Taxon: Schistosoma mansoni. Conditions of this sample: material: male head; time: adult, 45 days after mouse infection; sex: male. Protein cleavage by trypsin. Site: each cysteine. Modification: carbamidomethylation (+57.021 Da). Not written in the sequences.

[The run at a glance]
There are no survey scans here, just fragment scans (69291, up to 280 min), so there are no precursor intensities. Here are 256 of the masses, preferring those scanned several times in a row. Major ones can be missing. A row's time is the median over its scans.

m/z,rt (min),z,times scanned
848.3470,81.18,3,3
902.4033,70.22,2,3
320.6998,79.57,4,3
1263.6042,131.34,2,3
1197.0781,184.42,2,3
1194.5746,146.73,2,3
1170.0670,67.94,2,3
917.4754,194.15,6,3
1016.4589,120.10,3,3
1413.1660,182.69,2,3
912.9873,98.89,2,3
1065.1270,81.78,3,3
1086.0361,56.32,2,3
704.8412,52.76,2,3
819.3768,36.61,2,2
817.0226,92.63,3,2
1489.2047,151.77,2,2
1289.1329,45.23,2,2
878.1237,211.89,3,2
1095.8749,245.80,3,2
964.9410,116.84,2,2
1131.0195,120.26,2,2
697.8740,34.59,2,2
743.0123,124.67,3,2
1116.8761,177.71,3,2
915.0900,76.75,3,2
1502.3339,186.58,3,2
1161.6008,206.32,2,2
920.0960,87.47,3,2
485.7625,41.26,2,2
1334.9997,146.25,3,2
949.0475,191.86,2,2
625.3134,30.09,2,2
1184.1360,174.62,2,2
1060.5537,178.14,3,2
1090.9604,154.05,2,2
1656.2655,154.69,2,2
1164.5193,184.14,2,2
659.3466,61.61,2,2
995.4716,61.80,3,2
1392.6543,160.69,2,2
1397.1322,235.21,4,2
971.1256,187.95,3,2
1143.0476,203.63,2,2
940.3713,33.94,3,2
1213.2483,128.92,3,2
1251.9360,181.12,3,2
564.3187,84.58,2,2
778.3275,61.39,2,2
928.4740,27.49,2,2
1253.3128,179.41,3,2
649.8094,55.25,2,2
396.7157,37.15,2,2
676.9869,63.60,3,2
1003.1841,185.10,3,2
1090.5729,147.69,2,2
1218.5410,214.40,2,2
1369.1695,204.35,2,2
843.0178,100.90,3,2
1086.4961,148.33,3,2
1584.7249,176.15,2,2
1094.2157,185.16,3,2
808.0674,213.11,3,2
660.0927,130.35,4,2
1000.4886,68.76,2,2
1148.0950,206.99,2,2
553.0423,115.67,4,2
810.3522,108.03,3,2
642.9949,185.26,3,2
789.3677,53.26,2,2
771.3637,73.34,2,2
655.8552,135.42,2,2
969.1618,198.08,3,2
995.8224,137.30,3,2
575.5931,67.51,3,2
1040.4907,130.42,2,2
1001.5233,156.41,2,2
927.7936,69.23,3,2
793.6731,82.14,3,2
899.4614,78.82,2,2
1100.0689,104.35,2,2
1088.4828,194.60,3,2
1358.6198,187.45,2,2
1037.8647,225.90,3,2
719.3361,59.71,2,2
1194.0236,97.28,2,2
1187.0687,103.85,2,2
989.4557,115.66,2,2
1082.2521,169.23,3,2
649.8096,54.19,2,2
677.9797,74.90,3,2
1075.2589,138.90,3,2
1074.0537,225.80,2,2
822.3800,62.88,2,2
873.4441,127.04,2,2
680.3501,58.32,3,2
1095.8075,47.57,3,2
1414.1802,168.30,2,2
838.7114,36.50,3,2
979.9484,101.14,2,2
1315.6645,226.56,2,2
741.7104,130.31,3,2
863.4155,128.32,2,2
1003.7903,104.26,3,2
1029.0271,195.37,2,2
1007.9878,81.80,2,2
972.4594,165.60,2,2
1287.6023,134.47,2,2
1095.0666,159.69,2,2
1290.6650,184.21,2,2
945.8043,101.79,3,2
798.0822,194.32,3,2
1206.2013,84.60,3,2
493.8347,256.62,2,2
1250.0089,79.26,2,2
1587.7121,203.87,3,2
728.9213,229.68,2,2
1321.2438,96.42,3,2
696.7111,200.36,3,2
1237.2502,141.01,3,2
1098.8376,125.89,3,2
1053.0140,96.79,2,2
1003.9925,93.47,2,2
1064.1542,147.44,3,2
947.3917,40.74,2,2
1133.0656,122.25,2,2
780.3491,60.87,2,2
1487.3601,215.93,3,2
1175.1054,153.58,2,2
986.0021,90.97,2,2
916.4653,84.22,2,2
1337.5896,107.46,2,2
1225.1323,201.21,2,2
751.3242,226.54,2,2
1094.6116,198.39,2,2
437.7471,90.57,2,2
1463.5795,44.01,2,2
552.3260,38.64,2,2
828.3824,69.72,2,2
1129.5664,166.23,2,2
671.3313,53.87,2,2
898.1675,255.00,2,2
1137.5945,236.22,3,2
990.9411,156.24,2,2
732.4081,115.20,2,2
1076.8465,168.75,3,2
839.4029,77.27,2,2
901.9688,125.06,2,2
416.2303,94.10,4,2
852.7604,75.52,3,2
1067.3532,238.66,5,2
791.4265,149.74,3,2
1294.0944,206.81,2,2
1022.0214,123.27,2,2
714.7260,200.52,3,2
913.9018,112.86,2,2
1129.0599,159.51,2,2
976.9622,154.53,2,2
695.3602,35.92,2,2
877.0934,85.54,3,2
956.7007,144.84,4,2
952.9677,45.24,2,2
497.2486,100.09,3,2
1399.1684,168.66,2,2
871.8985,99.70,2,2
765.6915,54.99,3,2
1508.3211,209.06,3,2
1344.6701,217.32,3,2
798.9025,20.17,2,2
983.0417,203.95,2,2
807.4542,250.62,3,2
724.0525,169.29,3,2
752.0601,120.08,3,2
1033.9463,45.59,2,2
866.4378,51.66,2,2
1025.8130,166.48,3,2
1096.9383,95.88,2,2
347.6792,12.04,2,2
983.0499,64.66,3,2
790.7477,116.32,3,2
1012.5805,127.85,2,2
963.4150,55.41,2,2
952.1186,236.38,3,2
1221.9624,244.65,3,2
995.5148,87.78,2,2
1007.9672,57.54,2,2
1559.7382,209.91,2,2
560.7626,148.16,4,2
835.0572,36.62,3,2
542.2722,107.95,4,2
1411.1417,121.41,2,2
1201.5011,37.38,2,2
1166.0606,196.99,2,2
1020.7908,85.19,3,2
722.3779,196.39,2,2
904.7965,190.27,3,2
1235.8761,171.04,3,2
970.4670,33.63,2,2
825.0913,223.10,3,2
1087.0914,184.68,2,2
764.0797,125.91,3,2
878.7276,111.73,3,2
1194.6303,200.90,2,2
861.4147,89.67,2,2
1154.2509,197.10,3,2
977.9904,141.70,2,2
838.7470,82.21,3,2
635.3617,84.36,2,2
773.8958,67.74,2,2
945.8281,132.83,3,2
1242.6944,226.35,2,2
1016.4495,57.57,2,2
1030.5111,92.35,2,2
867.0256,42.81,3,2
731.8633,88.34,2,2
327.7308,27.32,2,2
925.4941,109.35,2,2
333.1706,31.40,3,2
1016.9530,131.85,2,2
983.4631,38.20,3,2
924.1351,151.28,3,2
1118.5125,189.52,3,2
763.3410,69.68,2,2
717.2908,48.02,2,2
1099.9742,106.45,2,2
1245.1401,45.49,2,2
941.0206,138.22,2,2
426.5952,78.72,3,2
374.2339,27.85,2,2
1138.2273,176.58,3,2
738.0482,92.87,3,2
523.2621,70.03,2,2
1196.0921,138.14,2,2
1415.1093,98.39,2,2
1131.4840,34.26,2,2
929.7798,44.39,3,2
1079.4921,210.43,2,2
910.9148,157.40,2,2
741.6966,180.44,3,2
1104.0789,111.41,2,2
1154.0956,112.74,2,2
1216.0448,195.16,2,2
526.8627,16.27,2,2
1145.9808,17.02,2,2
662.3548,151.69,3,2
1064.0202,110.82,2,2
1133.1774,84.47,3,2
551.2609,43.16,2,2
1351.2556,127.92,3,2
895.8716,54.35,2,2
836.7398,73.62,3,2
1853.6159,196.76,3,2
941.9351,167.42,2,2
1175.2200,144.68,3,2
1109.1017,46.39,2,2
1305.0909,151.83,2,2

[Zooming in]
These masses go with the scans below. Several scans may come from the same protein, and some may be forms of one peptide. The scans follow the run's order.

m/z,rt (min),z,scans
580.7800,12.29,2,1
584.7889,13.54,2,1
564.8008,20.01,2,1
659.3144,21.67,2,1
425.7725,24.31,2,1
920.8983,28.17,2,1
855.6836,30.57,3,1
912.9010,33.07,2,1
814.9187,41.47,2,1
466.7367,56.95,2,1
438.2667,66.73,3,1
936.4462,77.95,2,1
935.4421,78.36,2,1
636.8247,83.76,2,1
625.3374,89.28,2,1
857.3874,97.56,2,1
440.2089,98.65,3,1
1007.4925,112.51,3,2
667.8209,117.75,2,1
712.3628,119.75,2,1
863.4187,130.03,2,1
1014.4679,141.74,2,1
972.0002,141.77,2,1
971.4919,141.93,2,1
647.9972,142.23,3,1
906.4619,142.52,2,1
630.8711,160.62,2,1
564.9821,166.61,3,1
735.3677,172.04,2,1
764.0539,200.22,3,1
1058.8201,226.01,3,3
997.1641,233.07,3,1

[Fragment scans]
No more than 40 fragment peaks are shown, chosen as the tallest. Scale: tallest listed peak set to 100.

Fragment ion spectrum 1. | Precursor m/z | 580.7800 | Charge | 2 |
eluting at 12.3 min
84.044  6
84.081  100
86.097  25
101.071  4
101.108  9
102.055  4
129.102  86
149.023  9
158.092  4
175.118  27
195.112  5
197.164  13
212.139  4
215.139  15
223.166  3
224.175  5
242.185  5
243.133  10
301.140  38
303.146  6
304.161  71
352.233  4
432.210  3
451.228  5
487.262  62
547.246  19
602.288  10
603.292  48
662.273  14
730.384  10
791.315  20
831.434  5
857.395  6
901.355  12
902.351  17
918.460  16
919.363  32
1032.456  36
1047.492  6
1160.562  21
Possible identities: {"KLQEDQDER": 0.99}
From: 20 kDa calcium-binding protein (SM20, P15845)
Assignments: y1+ = 175.118, y2+ = 304.161, y4+ = 547.246, y5+ = 662.273, y6+ = 791.315, y7+ = 919.363, y8+ = 1032.456, b2+ = 242.185, b7+ = 857.395, y1-NH3+ = 158.092, y7-H2O+ = 901.355, y7-NH3+ = 902.351, b2-H2O+ = 224.175, b3-H2O+ = 352.233, a1+ = 101.108, E-H2O immonium = 84.044, K-NH3 immonium = 84.081, L/I immonium = 86.097, Q immonium = 101.071, E immonium = 102.055

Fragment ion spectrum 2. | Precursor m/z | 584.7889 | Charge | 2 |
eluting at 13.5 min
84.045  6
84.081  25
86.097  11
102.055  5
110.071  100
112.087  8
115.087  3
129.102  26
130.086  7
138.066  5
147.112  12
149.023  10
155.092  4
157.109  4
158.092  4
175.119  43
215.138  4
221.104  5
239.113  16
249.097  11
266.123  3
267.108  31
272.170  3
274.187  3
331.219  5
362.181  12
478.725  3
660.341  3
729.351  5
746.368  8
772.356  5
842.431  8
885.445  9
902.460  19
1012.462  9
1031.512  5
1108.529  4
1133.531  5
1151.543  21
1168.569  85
Possible identities: {"HELEEAERR": 0.99}
From: MICOS complex subunit MIC19 (A0A3Q0KFK5)
Assignments: y1+ = 175.119, y2+ = 331.219, y5+ = 660.341, y7+ = 902.460, y8+ = 1031.512, b2+ = 267.108, y1-H2O+ = 157.109, y1-NH3+ = 158.092, y6-NH3+ = 772.356, y7-NH3+ = 885.445, b2-H2O+ = 249.097, b3-H2O+ = 362.181, a2+ = 239.113, parent+ = 1168.569, E-H2O immonium = 84.045, L/I immonium = 86.097, E immonium = 102.055, H immonium = 110.071, R-NH3 immonium = 112.087

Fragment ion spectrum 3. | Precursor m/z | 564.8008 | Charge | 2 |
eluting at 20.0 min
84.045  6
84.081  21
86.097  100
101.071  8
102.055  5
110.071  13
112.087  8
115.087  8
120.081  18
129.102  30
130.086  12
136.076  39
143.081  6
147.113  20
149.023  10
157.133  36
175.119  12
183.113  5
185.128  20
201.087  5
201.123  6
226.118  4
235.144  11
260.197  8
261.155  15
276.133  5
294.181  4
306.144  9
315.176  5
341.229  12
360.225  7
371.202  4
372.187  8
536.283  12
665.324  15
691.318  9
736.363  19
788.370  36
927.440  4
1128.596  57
Possible identities: {"ALRPPMSNSR": 0.90}
From: Calcyphosine/tpp, putative (C4Q2F2)
Assignments: y1+ = 175.119, y6+ = 691.318, y7+ = 788.370, b2+ = 185.128, b3+ = 341.229, y8-NH3+ = 927.440, a2+ = 157.133, parent+ = 1128.596, L/I immonium = 86.097, R-NH3 immonium = 112.087

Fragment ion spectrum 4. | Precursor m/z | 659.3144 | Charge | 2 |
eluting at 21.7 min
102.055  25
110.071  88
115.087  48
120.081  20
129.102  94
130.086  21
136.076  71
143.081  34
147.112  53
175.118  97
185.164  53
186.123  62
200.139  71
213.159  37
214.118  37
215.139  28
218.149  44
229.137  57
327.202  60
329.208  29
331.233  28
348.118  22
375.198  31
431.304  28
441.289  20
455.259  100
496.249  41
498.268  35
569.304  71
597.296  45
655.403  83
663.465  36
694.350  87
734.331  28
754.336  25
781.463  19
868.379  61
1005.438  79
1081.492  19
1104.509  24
Possible identities: {"NVVHNYTDAER": 0.99}
From: Putative liquid facets (A0A3Q0KE09)
Assignments: y1+ = 175.118, y3+ = 375.198, y6+ = 754.336, y7+ = 868.379, y8+ = 1005.438, y9+ = 1104.509, b2+ = 214.118, a2+ = 186.123, E immonium = 102.055, H immonium = 110.071, Y immonium = 136.076

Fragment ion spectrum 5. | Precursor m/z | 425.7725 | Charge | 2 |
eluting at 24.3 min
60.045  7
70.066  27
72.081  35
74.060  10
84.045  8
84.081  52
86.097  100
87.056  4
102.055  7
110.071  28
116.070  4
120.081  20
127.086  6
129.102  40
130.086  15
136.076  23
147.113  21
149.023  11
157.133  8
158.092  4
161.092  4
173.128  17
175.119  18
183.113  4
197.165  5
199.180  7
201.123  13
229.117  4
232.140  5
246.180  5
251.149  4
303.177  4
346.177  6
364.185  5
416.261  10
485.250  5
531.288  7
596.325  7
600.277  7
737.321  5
Possible identities: {"KIYSIVK": 0.25, "other": 0.75}
From: Transmembrane 9 superfamily member (A0A5K4F5T6), if the peptide is right
Assignments: y1+ = 147.113, y2+ = 246.180, y1-H2O+ = 129.102, y1-NH3+ = 130.086, internal IYS-H2O = 346.177, internal IYS = 364.185, S immonium = 60.045, V immonium = 72.081, K-NH3 immonium = 84.081, L/I immonium = 86.097, Y immonium = 136.076

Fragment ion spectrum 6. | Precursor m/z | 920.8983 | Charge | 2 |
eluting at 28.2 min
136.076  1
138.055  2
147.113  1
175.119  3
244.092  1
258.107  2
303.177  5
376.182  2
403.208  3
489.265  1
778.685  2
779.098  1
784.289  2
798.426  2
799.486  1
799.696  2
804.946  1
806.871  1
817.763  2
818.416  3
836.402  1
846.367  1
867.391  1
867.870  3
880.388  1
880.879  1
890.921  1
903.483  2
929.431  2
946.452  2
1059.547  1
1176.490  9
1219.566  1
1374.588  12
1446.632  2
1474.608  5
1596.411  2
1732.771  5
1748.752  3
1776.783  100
Possible identities: {"YM(+15.99)RPTPGGCCAAAEQR": 0.90}
From: MICOS complex subunit MIC19 (A0A3Q0KFK5)
Assignments: y1+ = 175.119, y2+ = 303.177, y11+ = 1176.490, y13+ = 1374.588, b3-CH4SO+ = 403.208, Y immonium = 136.076

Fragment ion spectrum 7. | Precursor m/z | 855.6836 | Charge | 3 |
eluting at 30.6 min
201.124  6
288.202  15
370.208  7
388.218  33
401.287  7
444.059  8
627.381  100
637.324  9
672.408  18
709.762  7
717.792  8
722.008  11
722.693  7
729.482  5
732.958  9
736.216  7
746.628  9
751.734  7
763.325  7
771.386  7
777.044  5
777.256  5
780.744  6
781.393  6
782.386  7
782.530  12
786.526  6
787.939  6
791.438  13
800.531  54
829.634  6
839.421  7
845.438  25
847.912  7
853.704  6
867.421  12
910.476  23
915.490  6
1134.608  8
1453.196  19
Possible identities: not identified

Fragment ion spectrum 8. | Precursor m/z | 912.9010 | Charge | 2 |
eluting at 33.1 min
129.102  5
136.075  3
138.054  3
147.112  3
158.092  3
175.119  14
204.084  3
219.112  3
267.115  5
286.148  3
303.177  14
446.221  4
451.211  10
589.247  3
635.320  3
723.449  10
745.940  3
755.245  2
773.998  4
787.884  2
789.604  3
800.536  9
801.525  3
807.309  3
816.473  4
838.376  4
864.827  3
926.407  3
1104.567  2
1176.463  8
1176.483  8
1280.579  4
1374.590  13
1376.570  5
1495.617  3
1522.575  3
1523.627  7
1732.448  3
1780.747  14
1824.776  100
Compared with scan 6, this peptide measures about 15.99 Da lighter. Recurring here: that scan's y1+, y2+, y11+ and y13+.
Possible identities: {"YMRPTPGGCCAAAEQR": 0.90}
From: MICOS complex subunit MIC19 (A0A3Q0KFK5)
Assignments: y1+ = 175.119, y2+ = 303.177, y11+ = 1176.483, y13+ = 1374.590, b3+ = 451.211, y1-NH3+ = 158.092, y2-NH3+ = 286.148, a2+ = 267.115, Y immonium = 136.075

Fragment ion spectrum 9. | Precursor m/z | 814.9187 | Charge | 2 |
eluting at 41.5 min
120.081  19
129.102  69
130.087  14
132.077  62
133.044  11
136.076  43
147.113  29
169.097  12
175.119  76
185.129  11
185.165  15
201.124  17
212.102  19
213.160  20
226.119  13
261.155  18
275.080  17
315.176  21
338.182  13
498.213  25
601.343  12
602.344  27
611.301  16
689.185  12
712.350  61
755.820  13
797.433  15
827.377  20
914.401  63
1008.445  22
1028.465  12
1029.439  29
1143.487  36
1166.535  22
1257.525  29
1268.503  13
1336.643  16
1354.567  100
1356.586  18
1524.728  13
Possible identities: {"VLLHPSEQATYENK": 0.90}
From: Putative dachshund homolog (G4VDY8)
Assignments: y1+ = 147.113, y2+ = 261.155, y10+ = 1166.535, b2+ = 213.160, y1-H2O+ = 129.102, y1-NH3+ = 130.087, a2+ = 185.165, Y immonium = 136.076

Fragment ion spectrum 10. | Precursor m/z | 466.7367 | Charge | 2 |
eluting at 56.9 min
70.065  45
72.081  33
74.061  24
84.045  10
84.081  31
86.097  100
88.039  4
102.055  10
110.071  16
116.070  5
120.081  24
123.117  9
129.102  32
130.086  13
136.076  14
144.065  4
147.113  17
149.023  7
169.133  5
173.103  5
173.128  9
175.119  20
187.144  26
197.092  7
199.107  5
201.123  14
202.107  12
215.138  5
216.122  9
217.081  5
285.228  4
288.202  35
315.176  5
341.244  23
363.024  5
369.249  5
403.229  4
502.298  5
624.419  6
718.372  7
Possible identities: {"(+42.01)-TASEVDIR": 0.99}
From: Calcyphosine/tpp, putative (C4Q2F2)
Assignments: y1+ = 175.119, y2+ = 288.202, y3+ = 403.229, y4+ = 502.298, y6+ = 718.372, b1+ = 144.065, b2-H2O+ = 197.092, a1+ = 116.070, V immonium = 72.081, T immonium = 74.061, E-H2O immonium = 84.045, L/I immonium = 86.097, D immonium = 88.039, E immonium = 102.055

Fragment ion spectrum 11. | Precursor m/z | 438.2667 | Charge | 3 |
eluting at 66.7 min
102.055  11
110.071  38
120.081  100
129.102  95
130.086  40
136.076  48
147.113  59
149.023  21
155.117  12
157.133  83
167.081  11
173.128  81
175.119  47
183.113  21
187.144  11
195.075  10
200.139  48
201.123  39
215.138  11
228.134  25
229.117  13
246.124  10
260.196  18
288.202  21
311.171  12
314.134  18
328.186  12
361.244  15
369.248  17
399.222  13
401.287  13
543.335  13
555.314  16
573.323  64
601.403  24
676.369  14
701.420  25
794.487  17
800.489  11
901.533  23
Possible identities: {"ALNLTVKPDTLK": 0.99}
From: 20 kDa calcium-binding protein (SM20, P15845)
Assignments: y1+ = 147.113, y2+ = 260.196, y3+ = 361.244, y5+ = 573.323, y6+ = 701.420, y7+ = 800.489, y8+ = 901.533, y1-H2O+ = 129.102, y1-NH3+ = 130.086, y5-H2O+ = 555.314, a2+ = 157.133, internal PDT = 314.134

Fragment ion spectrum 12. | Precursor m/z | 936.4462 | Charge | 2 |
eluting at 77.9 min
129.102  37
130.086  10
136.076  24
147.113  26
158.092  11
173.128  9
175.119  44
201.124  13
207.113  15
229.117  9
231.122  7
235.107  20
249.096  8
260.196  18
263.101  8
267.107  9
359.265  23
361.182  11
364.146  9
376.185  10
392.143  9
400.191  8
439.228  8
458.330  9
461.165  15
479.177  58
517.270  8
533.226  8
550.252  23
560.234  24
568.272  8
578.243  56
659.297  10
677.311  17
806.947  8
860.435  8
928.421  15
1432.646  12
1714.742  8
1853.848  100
Possible identities: {"RNEQLFNEAAEEYTR isolated at M+2": 0.55, "RNEQ(+0.98)LFNEAAEEYTR isolated at M+1": 0.05, "other": 0.40}
The 1 Da shift has two readings: isotope or deamidation.
From: MICOS complex subunit MIC19 (A0A3Q0KFK5), if the peptide is right
Assignments, assuming the first: y1+ = 175.119, y3+ = 439.228, y4+ = 568.272, b3+ = 400.191, y1-NH3+ = 158.092, y4-H2O+ = 550.252, y9-NH3++ = 533.226, Y immonium = 136.076

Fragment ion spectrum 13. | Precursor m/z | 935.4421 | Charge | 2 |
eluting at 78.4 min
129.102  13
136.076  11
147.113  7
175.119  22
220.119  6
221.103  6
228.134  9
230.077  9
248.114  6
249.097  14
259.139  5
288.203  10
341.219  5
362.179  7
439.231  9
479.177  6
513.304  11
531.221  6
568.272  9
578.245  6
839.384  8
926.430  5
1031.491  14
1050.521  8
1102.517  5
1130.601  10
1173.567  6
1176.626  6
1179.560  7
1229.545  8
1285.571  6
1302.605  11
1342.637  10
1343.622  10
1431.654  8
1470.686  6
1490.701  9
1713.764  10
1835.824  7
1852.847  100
Possible identities: {"RNEQLFNEAAEEYTR": 0.99}
From: MICOS complex subunit MIC19 (A0A3Q0KFK5)
Assignments: y1+ = 175.119, y3+ = 439.231, y4+ = 568.272, y7+ = 839.384, y10+ = 1229.545, y11+ = 1342.637, y12+ = 1470.686, y14+ = 1713.764, b8+ = 1031.491, b9+ = 1102.517, b10+ = 1173.567, b11+ = 1302.605, b12+ = 1431.654, y2-NH3+ = 259.139, b11-NH3+ = 1285.571, parent-H2O++ = 926.430, Y immonium = 136.076

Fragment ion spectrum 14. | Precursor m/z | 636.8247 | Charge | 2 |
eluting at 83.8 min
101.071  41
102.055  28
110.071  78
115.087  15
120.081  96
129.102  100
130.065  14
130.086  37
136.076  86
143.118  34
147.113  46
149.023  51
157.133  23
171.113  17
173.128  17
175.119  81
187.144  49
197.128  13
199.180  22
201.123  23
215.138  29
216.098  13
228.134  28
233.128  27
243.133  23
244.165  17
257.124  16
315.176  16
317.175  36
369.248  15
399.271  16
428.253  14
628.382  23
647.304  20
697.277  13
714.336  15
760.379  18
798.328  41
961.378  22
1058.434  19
Possible identities: {"AALEQLVEEDR": 0.90}
From: S1 motif domain-containing protein (G4LYW7)
Assignments: y1+ = 175.119, y5+ = 647.304, y6+ = 760.379, a2+ = 115.087, Q immonium = 101.071, E immonium = 102.055

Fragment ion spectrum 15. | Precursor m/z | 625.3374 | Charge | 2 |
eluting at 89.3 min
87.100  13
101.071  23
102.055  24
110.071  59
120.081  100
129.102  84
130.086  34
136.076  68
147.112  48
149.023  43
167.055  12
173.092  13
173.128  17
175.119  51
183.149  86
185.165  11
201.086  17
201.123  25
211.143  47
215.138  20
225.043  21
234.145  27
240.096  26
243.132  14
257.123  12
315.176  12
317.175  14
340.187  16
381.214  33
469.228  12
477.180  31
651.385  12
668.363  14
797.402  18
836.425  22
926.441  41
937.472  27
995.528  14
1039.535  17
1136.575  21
Possible identities: {"LPLEESTVFSK": 0.99}
From: Putative dachshund homolog (G4VDY8)
Assignments: y1+ = 147.112, y2+ = 234.145, y3+ = 381.214, y6+ = 668.363, y7+ = 797.402, y8+ = 926.441, y9+ = 1039.535, y10+ = 1136.575, b2+ = 211.143, y1-H2O+ = 129.102, y1-NH3+ = 130.086, a2+ = 183.149, internal TV-CO = 173.128, internal TV = 201.123, internal LE-CO = 215.138, internal LE = 243.132, internal PLE = 340.187, internal PLEE = 469.228, E immonium = 102.055, F immonium = 120.081

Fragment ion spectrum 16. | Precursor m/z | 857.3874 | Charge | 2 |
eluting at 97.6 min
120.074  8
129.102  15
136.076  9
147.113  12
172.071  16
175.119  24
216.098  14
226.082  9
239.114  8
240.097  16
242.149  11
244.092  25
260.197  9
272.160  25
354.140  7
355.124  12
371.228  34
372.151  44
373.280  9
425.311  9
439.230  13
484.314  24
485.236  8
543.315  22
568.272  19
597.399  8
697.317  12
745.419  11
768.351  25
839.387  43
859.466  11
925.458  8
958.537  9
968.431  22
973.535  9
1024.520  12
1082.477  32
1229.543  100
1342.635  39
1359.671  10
Compared with scan 13, the neutral mass is about 156.11 Da lighter. Recurring here: that scan's y1+, y3+, y4+, y7+, y10+ and y11+.
Possible identities: {"NEQLFNEAAEEYTR": 0.99}
From: MICOS complex subunit MIC19 (A0A3Q0KFK5)
Assignments: y1+ = 175.119, y3+ = 439.230, y4+ = 568.272, y5+ = 697.317, y6+ = 768.351, y7+ = 839.387, y8+ = 968.431, y9+ = 1082.477, y10+ = 1229.543, y11+ = 1342.635, b2+ = 244.092, b3+ = 372.151, b4+ = 485.236, b2-H2O+ = 226.082, b3-H2O+ = 354.140, b3-NH3+ = 355.124, a2+ = 216.098, internal QL = 242.149, Y immonium = 136.076

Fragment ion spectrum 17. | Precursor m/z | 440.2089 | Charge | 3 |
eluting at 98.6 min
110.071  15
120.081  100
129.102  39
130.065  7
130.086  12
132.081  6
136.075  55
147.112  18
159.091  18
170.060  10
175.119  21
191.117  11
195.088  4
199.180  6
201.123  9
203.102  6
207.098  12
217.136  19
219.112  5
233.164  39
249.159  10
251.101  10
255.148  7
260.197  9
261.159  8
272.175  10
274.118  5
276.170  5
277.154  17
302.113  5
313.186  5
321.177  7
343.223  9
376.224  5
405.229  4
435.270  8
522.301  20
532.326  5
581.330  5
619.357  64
Possible identities: {"YLDYEFFGHK": 0.60, "other": 0.40}
From: Transmembrane 9 superfamily member (A0A5K4F5T6), if the peptide is right
Assignments: y1+ = 147.112, b2+ = 277.154, y1-H2O+ = 129.102, y1-NH3+ = 130.086, a2+ = 249.159, H immonium = 110.071, F immonium = 120.081, Y immonium = 136.075

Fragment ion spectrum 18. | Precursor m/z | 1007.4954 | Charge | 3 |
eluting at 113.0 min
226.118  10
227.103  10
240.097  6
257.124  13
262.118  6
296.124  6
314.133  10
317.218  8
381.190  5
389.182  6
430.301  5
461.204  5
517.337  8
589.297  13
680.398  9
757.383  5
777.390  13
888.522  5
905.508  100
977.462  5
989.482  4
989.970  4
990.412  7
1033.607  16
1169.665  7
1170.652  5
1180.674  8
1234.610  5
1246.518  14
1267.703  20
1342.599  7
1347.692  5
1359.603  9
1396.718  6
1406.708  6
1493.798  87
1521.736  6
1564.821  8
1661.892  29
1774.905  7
Possible identities: {"NAATTEDNAKDDLPAPESFKPQYSLGLK": 0.90}
From: MICOS complex subunit MIC19 (A0A3Q0KFK5)
Assignments: y3+ = 317.218, y4+ = 430.301, y5+ = 517.337, y6+ = 680.398, y8+ = 905.508, y9+ = 1033.607, y10+ = 1180.674, y11+ = 1267.703, y13+ = 1493.798, y15+ = 1661.892, b3+ = 257.124, b12+ = 1246.518, b13+ = 1359.603, b3-NH3+ = 240.097, internal PQ = 226.118, internal PE = 227.103, internal PES-H2O = 296.124, internal PES = 314.133, internal PQY = 389.182, internal PESF = 461.204, internal PESFK = 589.297

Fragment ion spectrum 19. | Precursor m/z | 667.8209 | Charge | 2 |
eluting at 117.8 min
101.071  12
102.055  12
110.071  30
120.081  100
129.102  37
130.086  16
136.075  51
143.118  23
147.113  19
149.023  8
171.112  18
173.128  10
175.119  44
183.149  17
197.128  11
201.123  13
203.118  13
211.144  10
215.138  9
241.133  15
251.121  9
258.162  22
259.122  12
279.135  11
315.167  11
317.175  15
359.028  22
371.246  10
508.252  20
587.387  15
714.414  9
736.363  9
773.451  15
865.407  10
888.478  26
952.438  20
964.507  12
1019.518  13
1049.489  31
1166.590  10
Possible identities: {"WVPSEIDFADR": 0.99}
From: Transmembrane 9 superfamily member (A0A5K4F5T6)
Assignments: y1+ = 175.119, y4+ = 508.252, y6+ = 736.363, y7+ = 865.407, y8+ = 952.438, y9+ = 1049.489, a2+ = 258.162, E immonium = 102.055, F immonium = 120.081

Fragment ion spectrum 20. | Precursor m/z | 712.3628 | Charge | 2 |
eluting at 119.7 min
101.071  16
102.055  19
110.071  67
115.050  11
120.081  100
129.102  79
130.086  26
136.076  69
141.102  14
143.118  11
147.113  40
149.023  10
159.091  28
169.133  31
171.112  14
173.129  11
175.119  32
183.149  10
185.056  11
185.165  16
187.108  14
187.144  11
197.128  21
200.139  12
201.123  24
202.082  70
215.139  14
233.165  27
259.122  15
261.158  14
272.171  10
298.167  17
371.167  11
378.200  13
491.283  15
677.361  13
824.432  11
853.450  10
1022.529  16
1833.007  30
Possible identities: {"SNISPTFWLGSSK": 0.99}
From: Putative dachshund homolog (G4VDY8)
Assignments: y1+ = 147.113, y4+ = 378.200, y5+ = 491.283, y6+ = 677.361, y7+ = 824.432, y9+ = 1022.529, b2+ = 202.082, y1-H2O+ = 129.102, y1-NH3+ = 130.086, b2-NH3+ = 185.056, F immonium = 120.081, W immonium = 159.091

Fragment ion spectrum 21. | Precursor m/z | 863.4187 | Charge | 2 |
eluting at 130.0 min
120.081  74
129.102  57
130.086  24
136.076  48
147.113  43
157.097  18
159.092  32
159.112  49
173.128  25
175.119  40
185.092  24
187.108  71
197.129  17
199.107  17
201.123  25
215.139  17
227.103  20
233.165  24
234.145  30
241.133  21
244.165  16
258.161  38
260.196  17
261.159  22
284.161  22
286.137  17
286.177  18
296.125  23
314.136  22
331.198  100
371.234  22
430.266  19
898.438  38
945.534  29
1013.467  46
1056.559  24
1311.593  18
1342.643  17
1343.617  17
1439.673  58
Possible identities: {"WVPSEIDFADRFDK isolated at M+1": 0.90}
From: Transmembrane 9 superfamily member (A0A5K4F5T6)
Assignments: y1+ = 147.113, y7+ = 898.438, y8+ = 1013.467, y11+ = 1342.643, y12+ = 1439.673, y1-H2O+ = 129.102, y1-NH3+ = 130.086, a2+ = 258.161, internal VPS = 284.161, internal PSE-H2O = 296.125, internal PSE = 314.136, F immonium = 120.081, W immonium = 159.092

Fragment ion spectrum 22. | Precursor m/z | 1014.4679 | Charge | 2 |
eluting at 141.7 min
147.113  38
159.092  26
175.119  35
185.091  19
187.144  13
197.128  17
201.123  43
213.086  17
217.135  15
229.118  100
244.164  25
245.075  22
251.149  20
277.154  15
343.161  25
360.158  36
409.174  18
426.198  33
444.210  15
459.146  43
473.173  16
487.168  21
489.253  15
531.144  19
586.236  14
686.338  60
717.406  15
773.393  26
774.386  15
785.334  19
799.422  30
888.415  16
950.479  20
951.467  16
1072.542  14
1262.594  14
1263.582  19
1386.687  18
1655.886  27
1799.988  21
Possible identities: no peptide assigned

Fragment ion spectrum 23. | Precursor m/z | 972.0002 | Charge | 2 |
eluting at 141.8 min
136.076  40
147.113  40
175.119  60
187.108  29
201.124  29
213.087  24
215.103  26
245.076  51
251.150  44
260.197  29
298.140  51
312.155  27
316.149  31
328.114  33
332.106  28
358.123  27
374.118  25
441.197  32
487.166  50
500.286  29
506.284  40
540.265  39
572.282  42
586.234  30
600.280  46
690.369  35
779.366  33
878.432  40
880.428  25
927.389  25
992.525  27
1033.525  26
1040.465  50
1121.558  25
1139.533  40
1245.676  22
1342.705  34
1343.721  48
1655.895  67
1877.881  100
Possible identities: {"DVTFHPDDIVISEDVIK isolated at M+1": 0.99}
From: MICOS complex subunit MIC19 (A0A3Q0KFK5)
Assignments: y1+ = 147.113, y2+ = 260.197, y6+ = 690.369, y11+ = 1245.676, y12+ = 1342.705, b2+ = 215.103, b3+ = 316.149, b5+ = 600.280, b8+ = 927.389, b9+ = 1040.465, b10+ = 1139.533, b3-H2O+ = 298.140, a2+ = 187.108, a5+ = 572.282, internal PDD = 328.114, internal SED = 332.106, internal PDDI = 441.197, internal PDDIV = 540.265

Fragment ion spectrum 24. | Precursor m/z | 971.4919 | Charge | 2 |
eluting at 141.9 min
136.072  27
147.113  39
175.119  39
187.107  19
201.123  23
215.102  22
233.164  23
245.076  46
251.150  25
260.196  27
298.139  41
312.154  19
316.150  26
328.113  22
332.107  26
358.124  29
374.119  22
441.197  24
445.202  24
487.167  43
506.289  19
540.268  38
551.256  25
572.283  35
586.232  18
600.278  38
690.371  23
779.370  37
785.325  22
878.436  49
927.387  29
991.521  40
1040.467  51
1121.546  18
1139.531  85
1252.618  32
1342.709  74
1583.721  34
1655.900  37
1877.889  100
Possible identities: {"DVTFHPDDIVISEDVIK": 0.99}
From: MICOS complex subunit MIC19 (A0A3Q0KFK5)
Assignments: y1+ = 147.113, y2+ = 260.196, y6+ = 690.371, y12+ = 1342.709, b2+ = 215.102, b3+ = 316.150, b5+ = 600.278, b8+ = 927.387, b9+ = 1040.467, b10+ = 1139.531, b11+ = 1252.618, b14+ = 1583.721, b3-H2O+ = 298.139, a2+ = 187.107, a5+ = 572.283, internal VT = 201.123, internal ED = 245.076, internal PDD = 328.113, internal SED = 332.107, internal PDDI = 441.197, internal PDDIV = 540.268

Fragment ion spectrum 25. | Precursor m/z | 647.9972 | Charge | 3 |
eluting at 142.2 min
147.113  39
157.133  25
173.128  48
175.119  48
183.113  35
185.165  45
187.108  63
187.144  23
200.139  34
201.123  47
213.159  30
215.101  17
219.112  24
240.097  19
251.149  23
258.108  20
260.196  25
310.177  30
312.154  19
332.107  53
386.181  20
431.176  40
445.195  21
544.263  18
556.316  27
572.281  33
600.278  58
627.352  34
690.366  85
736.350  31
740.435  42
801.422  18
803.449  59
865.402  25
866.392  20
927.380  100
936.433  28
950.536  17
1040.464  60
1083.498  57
The same neutral mass as scan 24, in a different charge state and at about the same time. Shared peaks include scan 24's b2+, b5+, b8+, b9+, y1+, y2+ and y6+.
Possible identities: {"DVTFHPDDIVISEDVIK": 0.99}
From: MICOS complex subunit MIC19 (A0A3Q0KFK5)
Assignments: y1+ = 147.113, y2+ = 260.196, y6+ = 690.366, y7+ = 803.449, b2+ = 215.101, b5+ = 600.278, b8+ = 927.380, b9+ = 1040.464, a2+ = 187.108, a5+ = 572.281, internal SED = 332.107, internal TFH = 386.181, internal SEDV = 431.176

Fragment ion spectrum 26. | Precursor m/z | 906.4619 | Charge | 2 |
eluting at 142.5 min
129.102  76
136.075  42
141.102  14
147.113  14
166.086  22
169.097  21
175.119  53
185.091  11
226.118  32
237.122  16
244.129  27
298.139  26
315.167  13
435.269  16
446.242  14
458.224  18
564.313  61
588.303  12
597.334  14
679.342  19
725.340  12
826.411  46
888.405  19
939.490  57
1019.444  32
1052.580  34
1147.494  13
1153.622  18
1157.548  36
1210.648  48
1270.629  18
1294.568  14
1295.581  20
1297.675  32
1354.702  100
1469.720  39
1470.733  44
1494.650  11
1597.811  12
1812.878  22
Possible identities: {"VDKDGSGTIIFDEFLR": 0.99}
From: Calcyphosine/tpp, putative (C4Q2F2)
Assignments: y1+ = 175.119, y3+ = 435.269, y4+ = 564.313, y5+ = 679.342, y6+ = 826.411, y7+ = 939.490, y8+ = 1052.580, y9+ = 1153.622, y10+ = 1210.648, y11+ = 1297.675, y12+ = 1354.702, y13+ = 1469.720, y14+ = 1597.811, b4+ = 458.224, internal DK = 244.129, y13+ isotope = 1470.733

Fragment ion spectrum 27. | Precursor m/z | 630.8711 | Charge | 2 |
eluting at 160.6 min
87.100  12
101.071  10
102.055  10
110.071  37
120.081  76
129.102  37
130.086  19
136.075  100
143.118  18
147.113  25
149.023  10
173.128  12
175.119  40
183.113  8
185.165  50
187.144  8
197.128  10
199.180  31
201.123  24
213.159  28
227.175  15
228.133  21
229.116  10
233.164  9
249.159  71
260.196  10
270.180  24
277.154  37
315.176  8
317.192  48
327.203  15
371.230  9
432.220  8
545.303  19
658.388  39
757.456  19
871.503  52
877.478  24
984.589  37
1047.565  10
Possible identities: {"YLINVLLDAAR": 0.99}
From: Large ribosomal subunit protein bL17m (A0A5K4FCH8)
Assignments: y1+ = 175.119, y3+ = 317.192, y4+ = 432.220, y5+ = 545.303, y6+ = 658.388, y7+ = 757.456, y8+ = 871.503, y9+ = 984.589, b2+ = 277.154, a2+ = 249.159, internal VL-CO = 185.165, internal LI-CO = 199.180, internal LD-CO = 201.123, internal VL = 213.159, internal LI = 227.175, internal IN = 228.133, internal LD = 229.116, internal INV = 327.203, Y immonium = 136.075

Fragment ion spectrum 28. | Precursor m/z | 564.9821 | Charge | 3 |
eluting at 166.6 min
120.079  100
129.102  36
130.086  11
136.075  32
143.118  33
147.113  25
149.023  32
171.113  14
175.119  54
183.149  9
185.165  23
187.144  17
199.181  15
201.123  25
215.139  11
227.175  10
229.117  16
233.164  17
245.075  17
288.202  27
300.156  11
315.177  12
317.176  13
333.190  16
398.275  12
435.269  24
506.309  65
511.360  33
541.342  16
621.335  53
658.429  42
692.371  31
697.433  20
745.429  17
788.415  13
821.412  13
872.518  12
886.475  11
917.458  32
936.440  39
Possible identities: {"KGVLLFVDEADAFLR": 0.99}
From: Putative ATPase (A0A3Q0KS56)
Assignments: y1+ = 175.119, y2+ = 288.202, y3+ = 435.269, y4+ = 506.309, y5+ = 621.335, y6+ = 692.371, y7+ = 821.412, y8+ = 936.440, b4+ = 398.275, b5+ = 511.360, b6+ = 658.429, b8+ = 872.518, internal LL-CO = 199.181, internal LL = 227.175, internal DE = 245.075, F immonium = 120.079

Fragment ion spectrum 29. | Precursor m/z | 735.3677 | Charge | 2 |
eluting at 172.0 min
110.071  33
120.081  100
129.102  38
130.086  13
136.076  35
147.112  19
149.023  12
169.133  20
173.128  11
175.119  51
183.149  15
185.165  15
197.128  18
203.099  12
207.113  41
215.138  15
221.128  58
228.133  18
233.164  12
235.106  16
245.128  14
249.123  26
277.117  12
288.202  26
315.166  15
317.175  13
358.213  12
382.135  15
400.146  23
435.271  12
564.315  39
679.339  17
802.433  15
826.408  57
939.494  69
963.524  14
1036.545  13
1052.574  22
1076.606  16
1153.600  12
Against scan 26, this peptide measures about 342.19 Da lighter. The peaks in common include that scan's y1+, y3+, y4+, y5+, y6+, y7+ and y8+.
Possible identities: {"DGSGTIIFDEFLR": 0.99}
From: Calcyphosine/tpp, putative (C4Q2F2)
Assignments: y1+ = 175.119, y2+ = 288.202, y3+ = 435.271, y4+ = 564.315, y5+ = 679.339, y6+ = 826.408, y7+ = 939.494, y8+ = 1052.574, b5-H2O+ = 400.146, internal TI-H2O = 197.128, internal TI = 215.138, internal EF-CO = 249.123, internal EF = 277.117, F immonium = 120.081

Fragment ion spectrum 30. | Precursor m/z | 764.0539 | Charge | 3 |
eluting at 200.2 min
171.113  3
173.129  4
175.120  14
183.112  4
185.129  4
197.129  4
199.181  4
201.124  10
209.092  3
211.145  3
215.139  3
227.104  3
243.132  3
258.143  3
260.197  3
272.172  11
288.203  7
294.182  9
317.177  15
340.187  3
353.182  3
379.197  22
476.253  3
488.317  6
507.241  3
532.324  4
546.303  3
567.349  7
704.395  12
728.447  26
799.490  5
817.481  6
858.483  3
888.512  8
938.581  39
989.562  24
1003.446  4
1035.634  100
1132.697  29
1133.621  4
Possible identities: {"ALSDEDKENWITALTDLISR": 0.90}
From: Putative oxysterol-binding protein 1 (G4VD90)
Assignments: y1+ = 175.120, y4+ = 488.317, y6+ = 704.395, y7+ = 817.481, y8+ = 888.512, y9+ = 989.562, b2+ = 185.129

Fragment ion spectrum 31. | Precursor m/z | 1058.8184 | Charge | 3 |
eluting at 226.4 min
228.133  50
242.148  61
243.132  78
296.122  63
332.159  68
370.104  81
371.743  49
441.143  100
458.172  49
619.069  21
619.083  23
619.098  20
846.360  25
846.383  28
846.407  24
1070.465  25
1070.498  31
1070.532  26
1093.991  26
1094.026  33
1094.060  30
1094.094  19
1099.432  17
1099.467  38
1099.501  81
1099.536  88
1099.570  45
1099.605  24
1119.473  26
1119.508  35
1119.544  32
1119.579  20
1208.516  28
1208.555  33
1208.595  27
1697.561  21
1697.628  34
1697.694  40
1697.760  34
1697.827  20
Possible identities: no peptide assigned

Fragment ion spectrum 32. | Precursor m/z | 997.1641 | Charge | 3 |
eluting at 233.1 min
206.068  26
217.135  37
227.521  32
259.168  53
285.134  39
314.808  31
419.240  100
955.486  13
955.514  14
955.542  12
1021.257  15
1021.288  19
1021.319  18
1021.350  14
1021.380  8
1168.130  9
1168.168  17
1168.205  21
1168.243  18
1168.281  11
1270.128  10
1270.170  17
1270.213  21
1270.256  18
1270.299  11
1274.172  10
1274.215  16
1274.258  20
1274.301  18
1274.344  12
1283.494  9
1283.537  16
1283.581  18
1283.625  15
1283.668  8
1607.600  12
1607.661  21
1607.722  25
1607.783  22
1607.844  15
Possible identities: no reliable match

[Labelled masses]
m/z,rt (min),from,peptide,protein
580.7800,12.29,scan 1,KLQEDQDER,SM20
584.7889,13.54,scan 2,HELEEAERR,MICOS complex subunit MIC19 (A0A3Q0KFK5)
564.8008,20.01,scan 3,ALRPPMSNSR,"Calcyphosine/tpp, putative (C4Q2F2)"
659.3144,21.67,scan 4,NVVHNYTDAER,Putative liquid facets (A0A3Q0KE09)
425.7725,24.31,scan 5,KIYSIVK (only a guess),"Transmembrane 9 superfamily member (A0A5K4F5T6), if the peptide is right"
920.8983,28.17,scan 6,YM(+15.99)RPTPGGCCAAAEQR,MICOS complex subunit MIC19 (A0A3Q0KFK5)
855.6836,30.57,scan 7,unknown,-
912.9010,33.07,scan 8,YMRPTPGGCCAAAEQR,MICOS complex subunit MIC19 (A0A3Q0KFK5)
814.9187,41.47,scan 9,VLLHPSEQATYENK,Putative dachshund homolog (G4VDY8)
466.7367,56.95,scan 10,(+42.01)-TASEVDIR,"Calcyphosine/tpp, putative (C4Q2F2)"
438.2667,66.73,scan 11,ALNLTVKPDTLK,SM20
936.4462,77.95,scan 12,RNEQLFNEAAEEYTR isolated at M+2 (uncertain),"MICOS complex subunit MIC19 (A0A3Q0KFK5), if the peptide is right"
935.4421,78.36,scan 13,RNEQLFNEAAEEYTR,MICOS complex subunit MIC19 (A0A3Q0KFK5)
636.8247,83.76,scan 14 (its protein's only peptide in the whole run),AALEQLVEEDR,S1 motif domain-containing protein (G4LYW7) (rests on one peptide)
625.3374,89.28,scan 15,LPLEESTVFSK,Putative dachshund homolog (G4VDY8)
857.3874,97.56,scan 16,NEQLFNEAAEEYTR,MICOS complex subunit MIC19 (A0A3Q0KFK5)
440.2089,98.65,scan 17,YLDYEFFGHK (uncertain),"Transmembrane 9 superfamily member (A0A5K4F5T6), if the peptide is right"
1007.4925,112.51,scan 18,NAATTEDNAKDDLPAPESFKPQYSLGLK,MICOS complex subunit MIC19 (A0A3Q0KFK5)
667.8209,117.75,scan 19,WVPSEIDFADR,Transmembrane 9 superfamily member (A0A5K4F5T6)
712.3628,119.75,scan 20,SNISPTFWLGSSK,Putative dachshund homolog (G4VDY8)
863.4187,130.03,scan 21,WVPSEIDFADRFDK isolated at M+1,Transmembrane 9 superfamily member (A0A5K4F5T6)
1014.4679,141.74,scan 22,unknown,-
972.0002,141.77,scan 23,DVTFHPDDIVISEDVIK isolated at M+1,MICOS complex subunit MIC19 (A0A3Q0KFK5)
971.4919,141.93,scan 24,DVTFHPDDIVISEDVIK,MICOS complex subunit MIC19 (A0A3Q0KFK5)
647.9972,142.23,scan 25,DVTFHPDDIVISEDVIK,MICOS complex subunit MIC19 (A0A3Q0KFK5)
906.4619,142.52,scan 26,VDKDGSGTIIFDEFLR,"Calcyphosine/tpp, putative (C4Q2F2)"
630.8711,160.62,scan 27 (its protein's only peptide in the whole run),YLINVLLDAAR,Large ribosomal subunit protein bL17m (A0A5K4FCH8) (rests on one peptide)
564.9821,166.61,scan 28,KGVLLFVDEADAFLR,Putative ATPase (A0A3Q0KS56)
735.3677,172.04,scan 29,DGSGTIIFDEFLR,"Calcyphosine/tpp, putative (C4Q2F2)"
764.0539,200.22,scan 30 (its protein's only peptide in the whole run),ALSDEDKENWITALTDLISR,Putative oxysterol-binding protein 1 (G4VD90) (rests on one peptide)
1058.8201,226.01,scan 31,unknown,-
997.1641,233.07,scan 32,unknown,-

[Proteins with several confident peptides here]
- Scans 1 and 11: 2 peptides of 20 kDa calcium-binding protein (SM20, P15845). These scans cover residues 44-55 and 81-89 of its 154 residues.
- Scans 2, 6, 8, 13, 16, 18, 23, 24 and 25: 6 peptides of MICOS complex subunit MIC19 (A0A3Q0KFK5). These scans cover residues 11-27, 31-67, 78-92 and 101-116 of its 157 residues. Scan 12 may belong here too.
- Scans 3, 10, 26 and 29: 4 peptides of Calcyphosine/tpp, putative (C4Q2F2). These scans cover residues 2-9 and 87-112 of its 208 residues.
- Scans 9, 15 and 20: 3 peptides of Putative dachshund homolog (G4VDY8). These scans cover residues 129-141, 181-191 and 281-294 of its 396 residues.
- Scans 19 and 21: 2 peptides of Transmembrane 9 superfamily member (A0A5K4F5T6). These scans cover residues 186-199 of its 578 residues. Scans 5 and 17 may belong here too.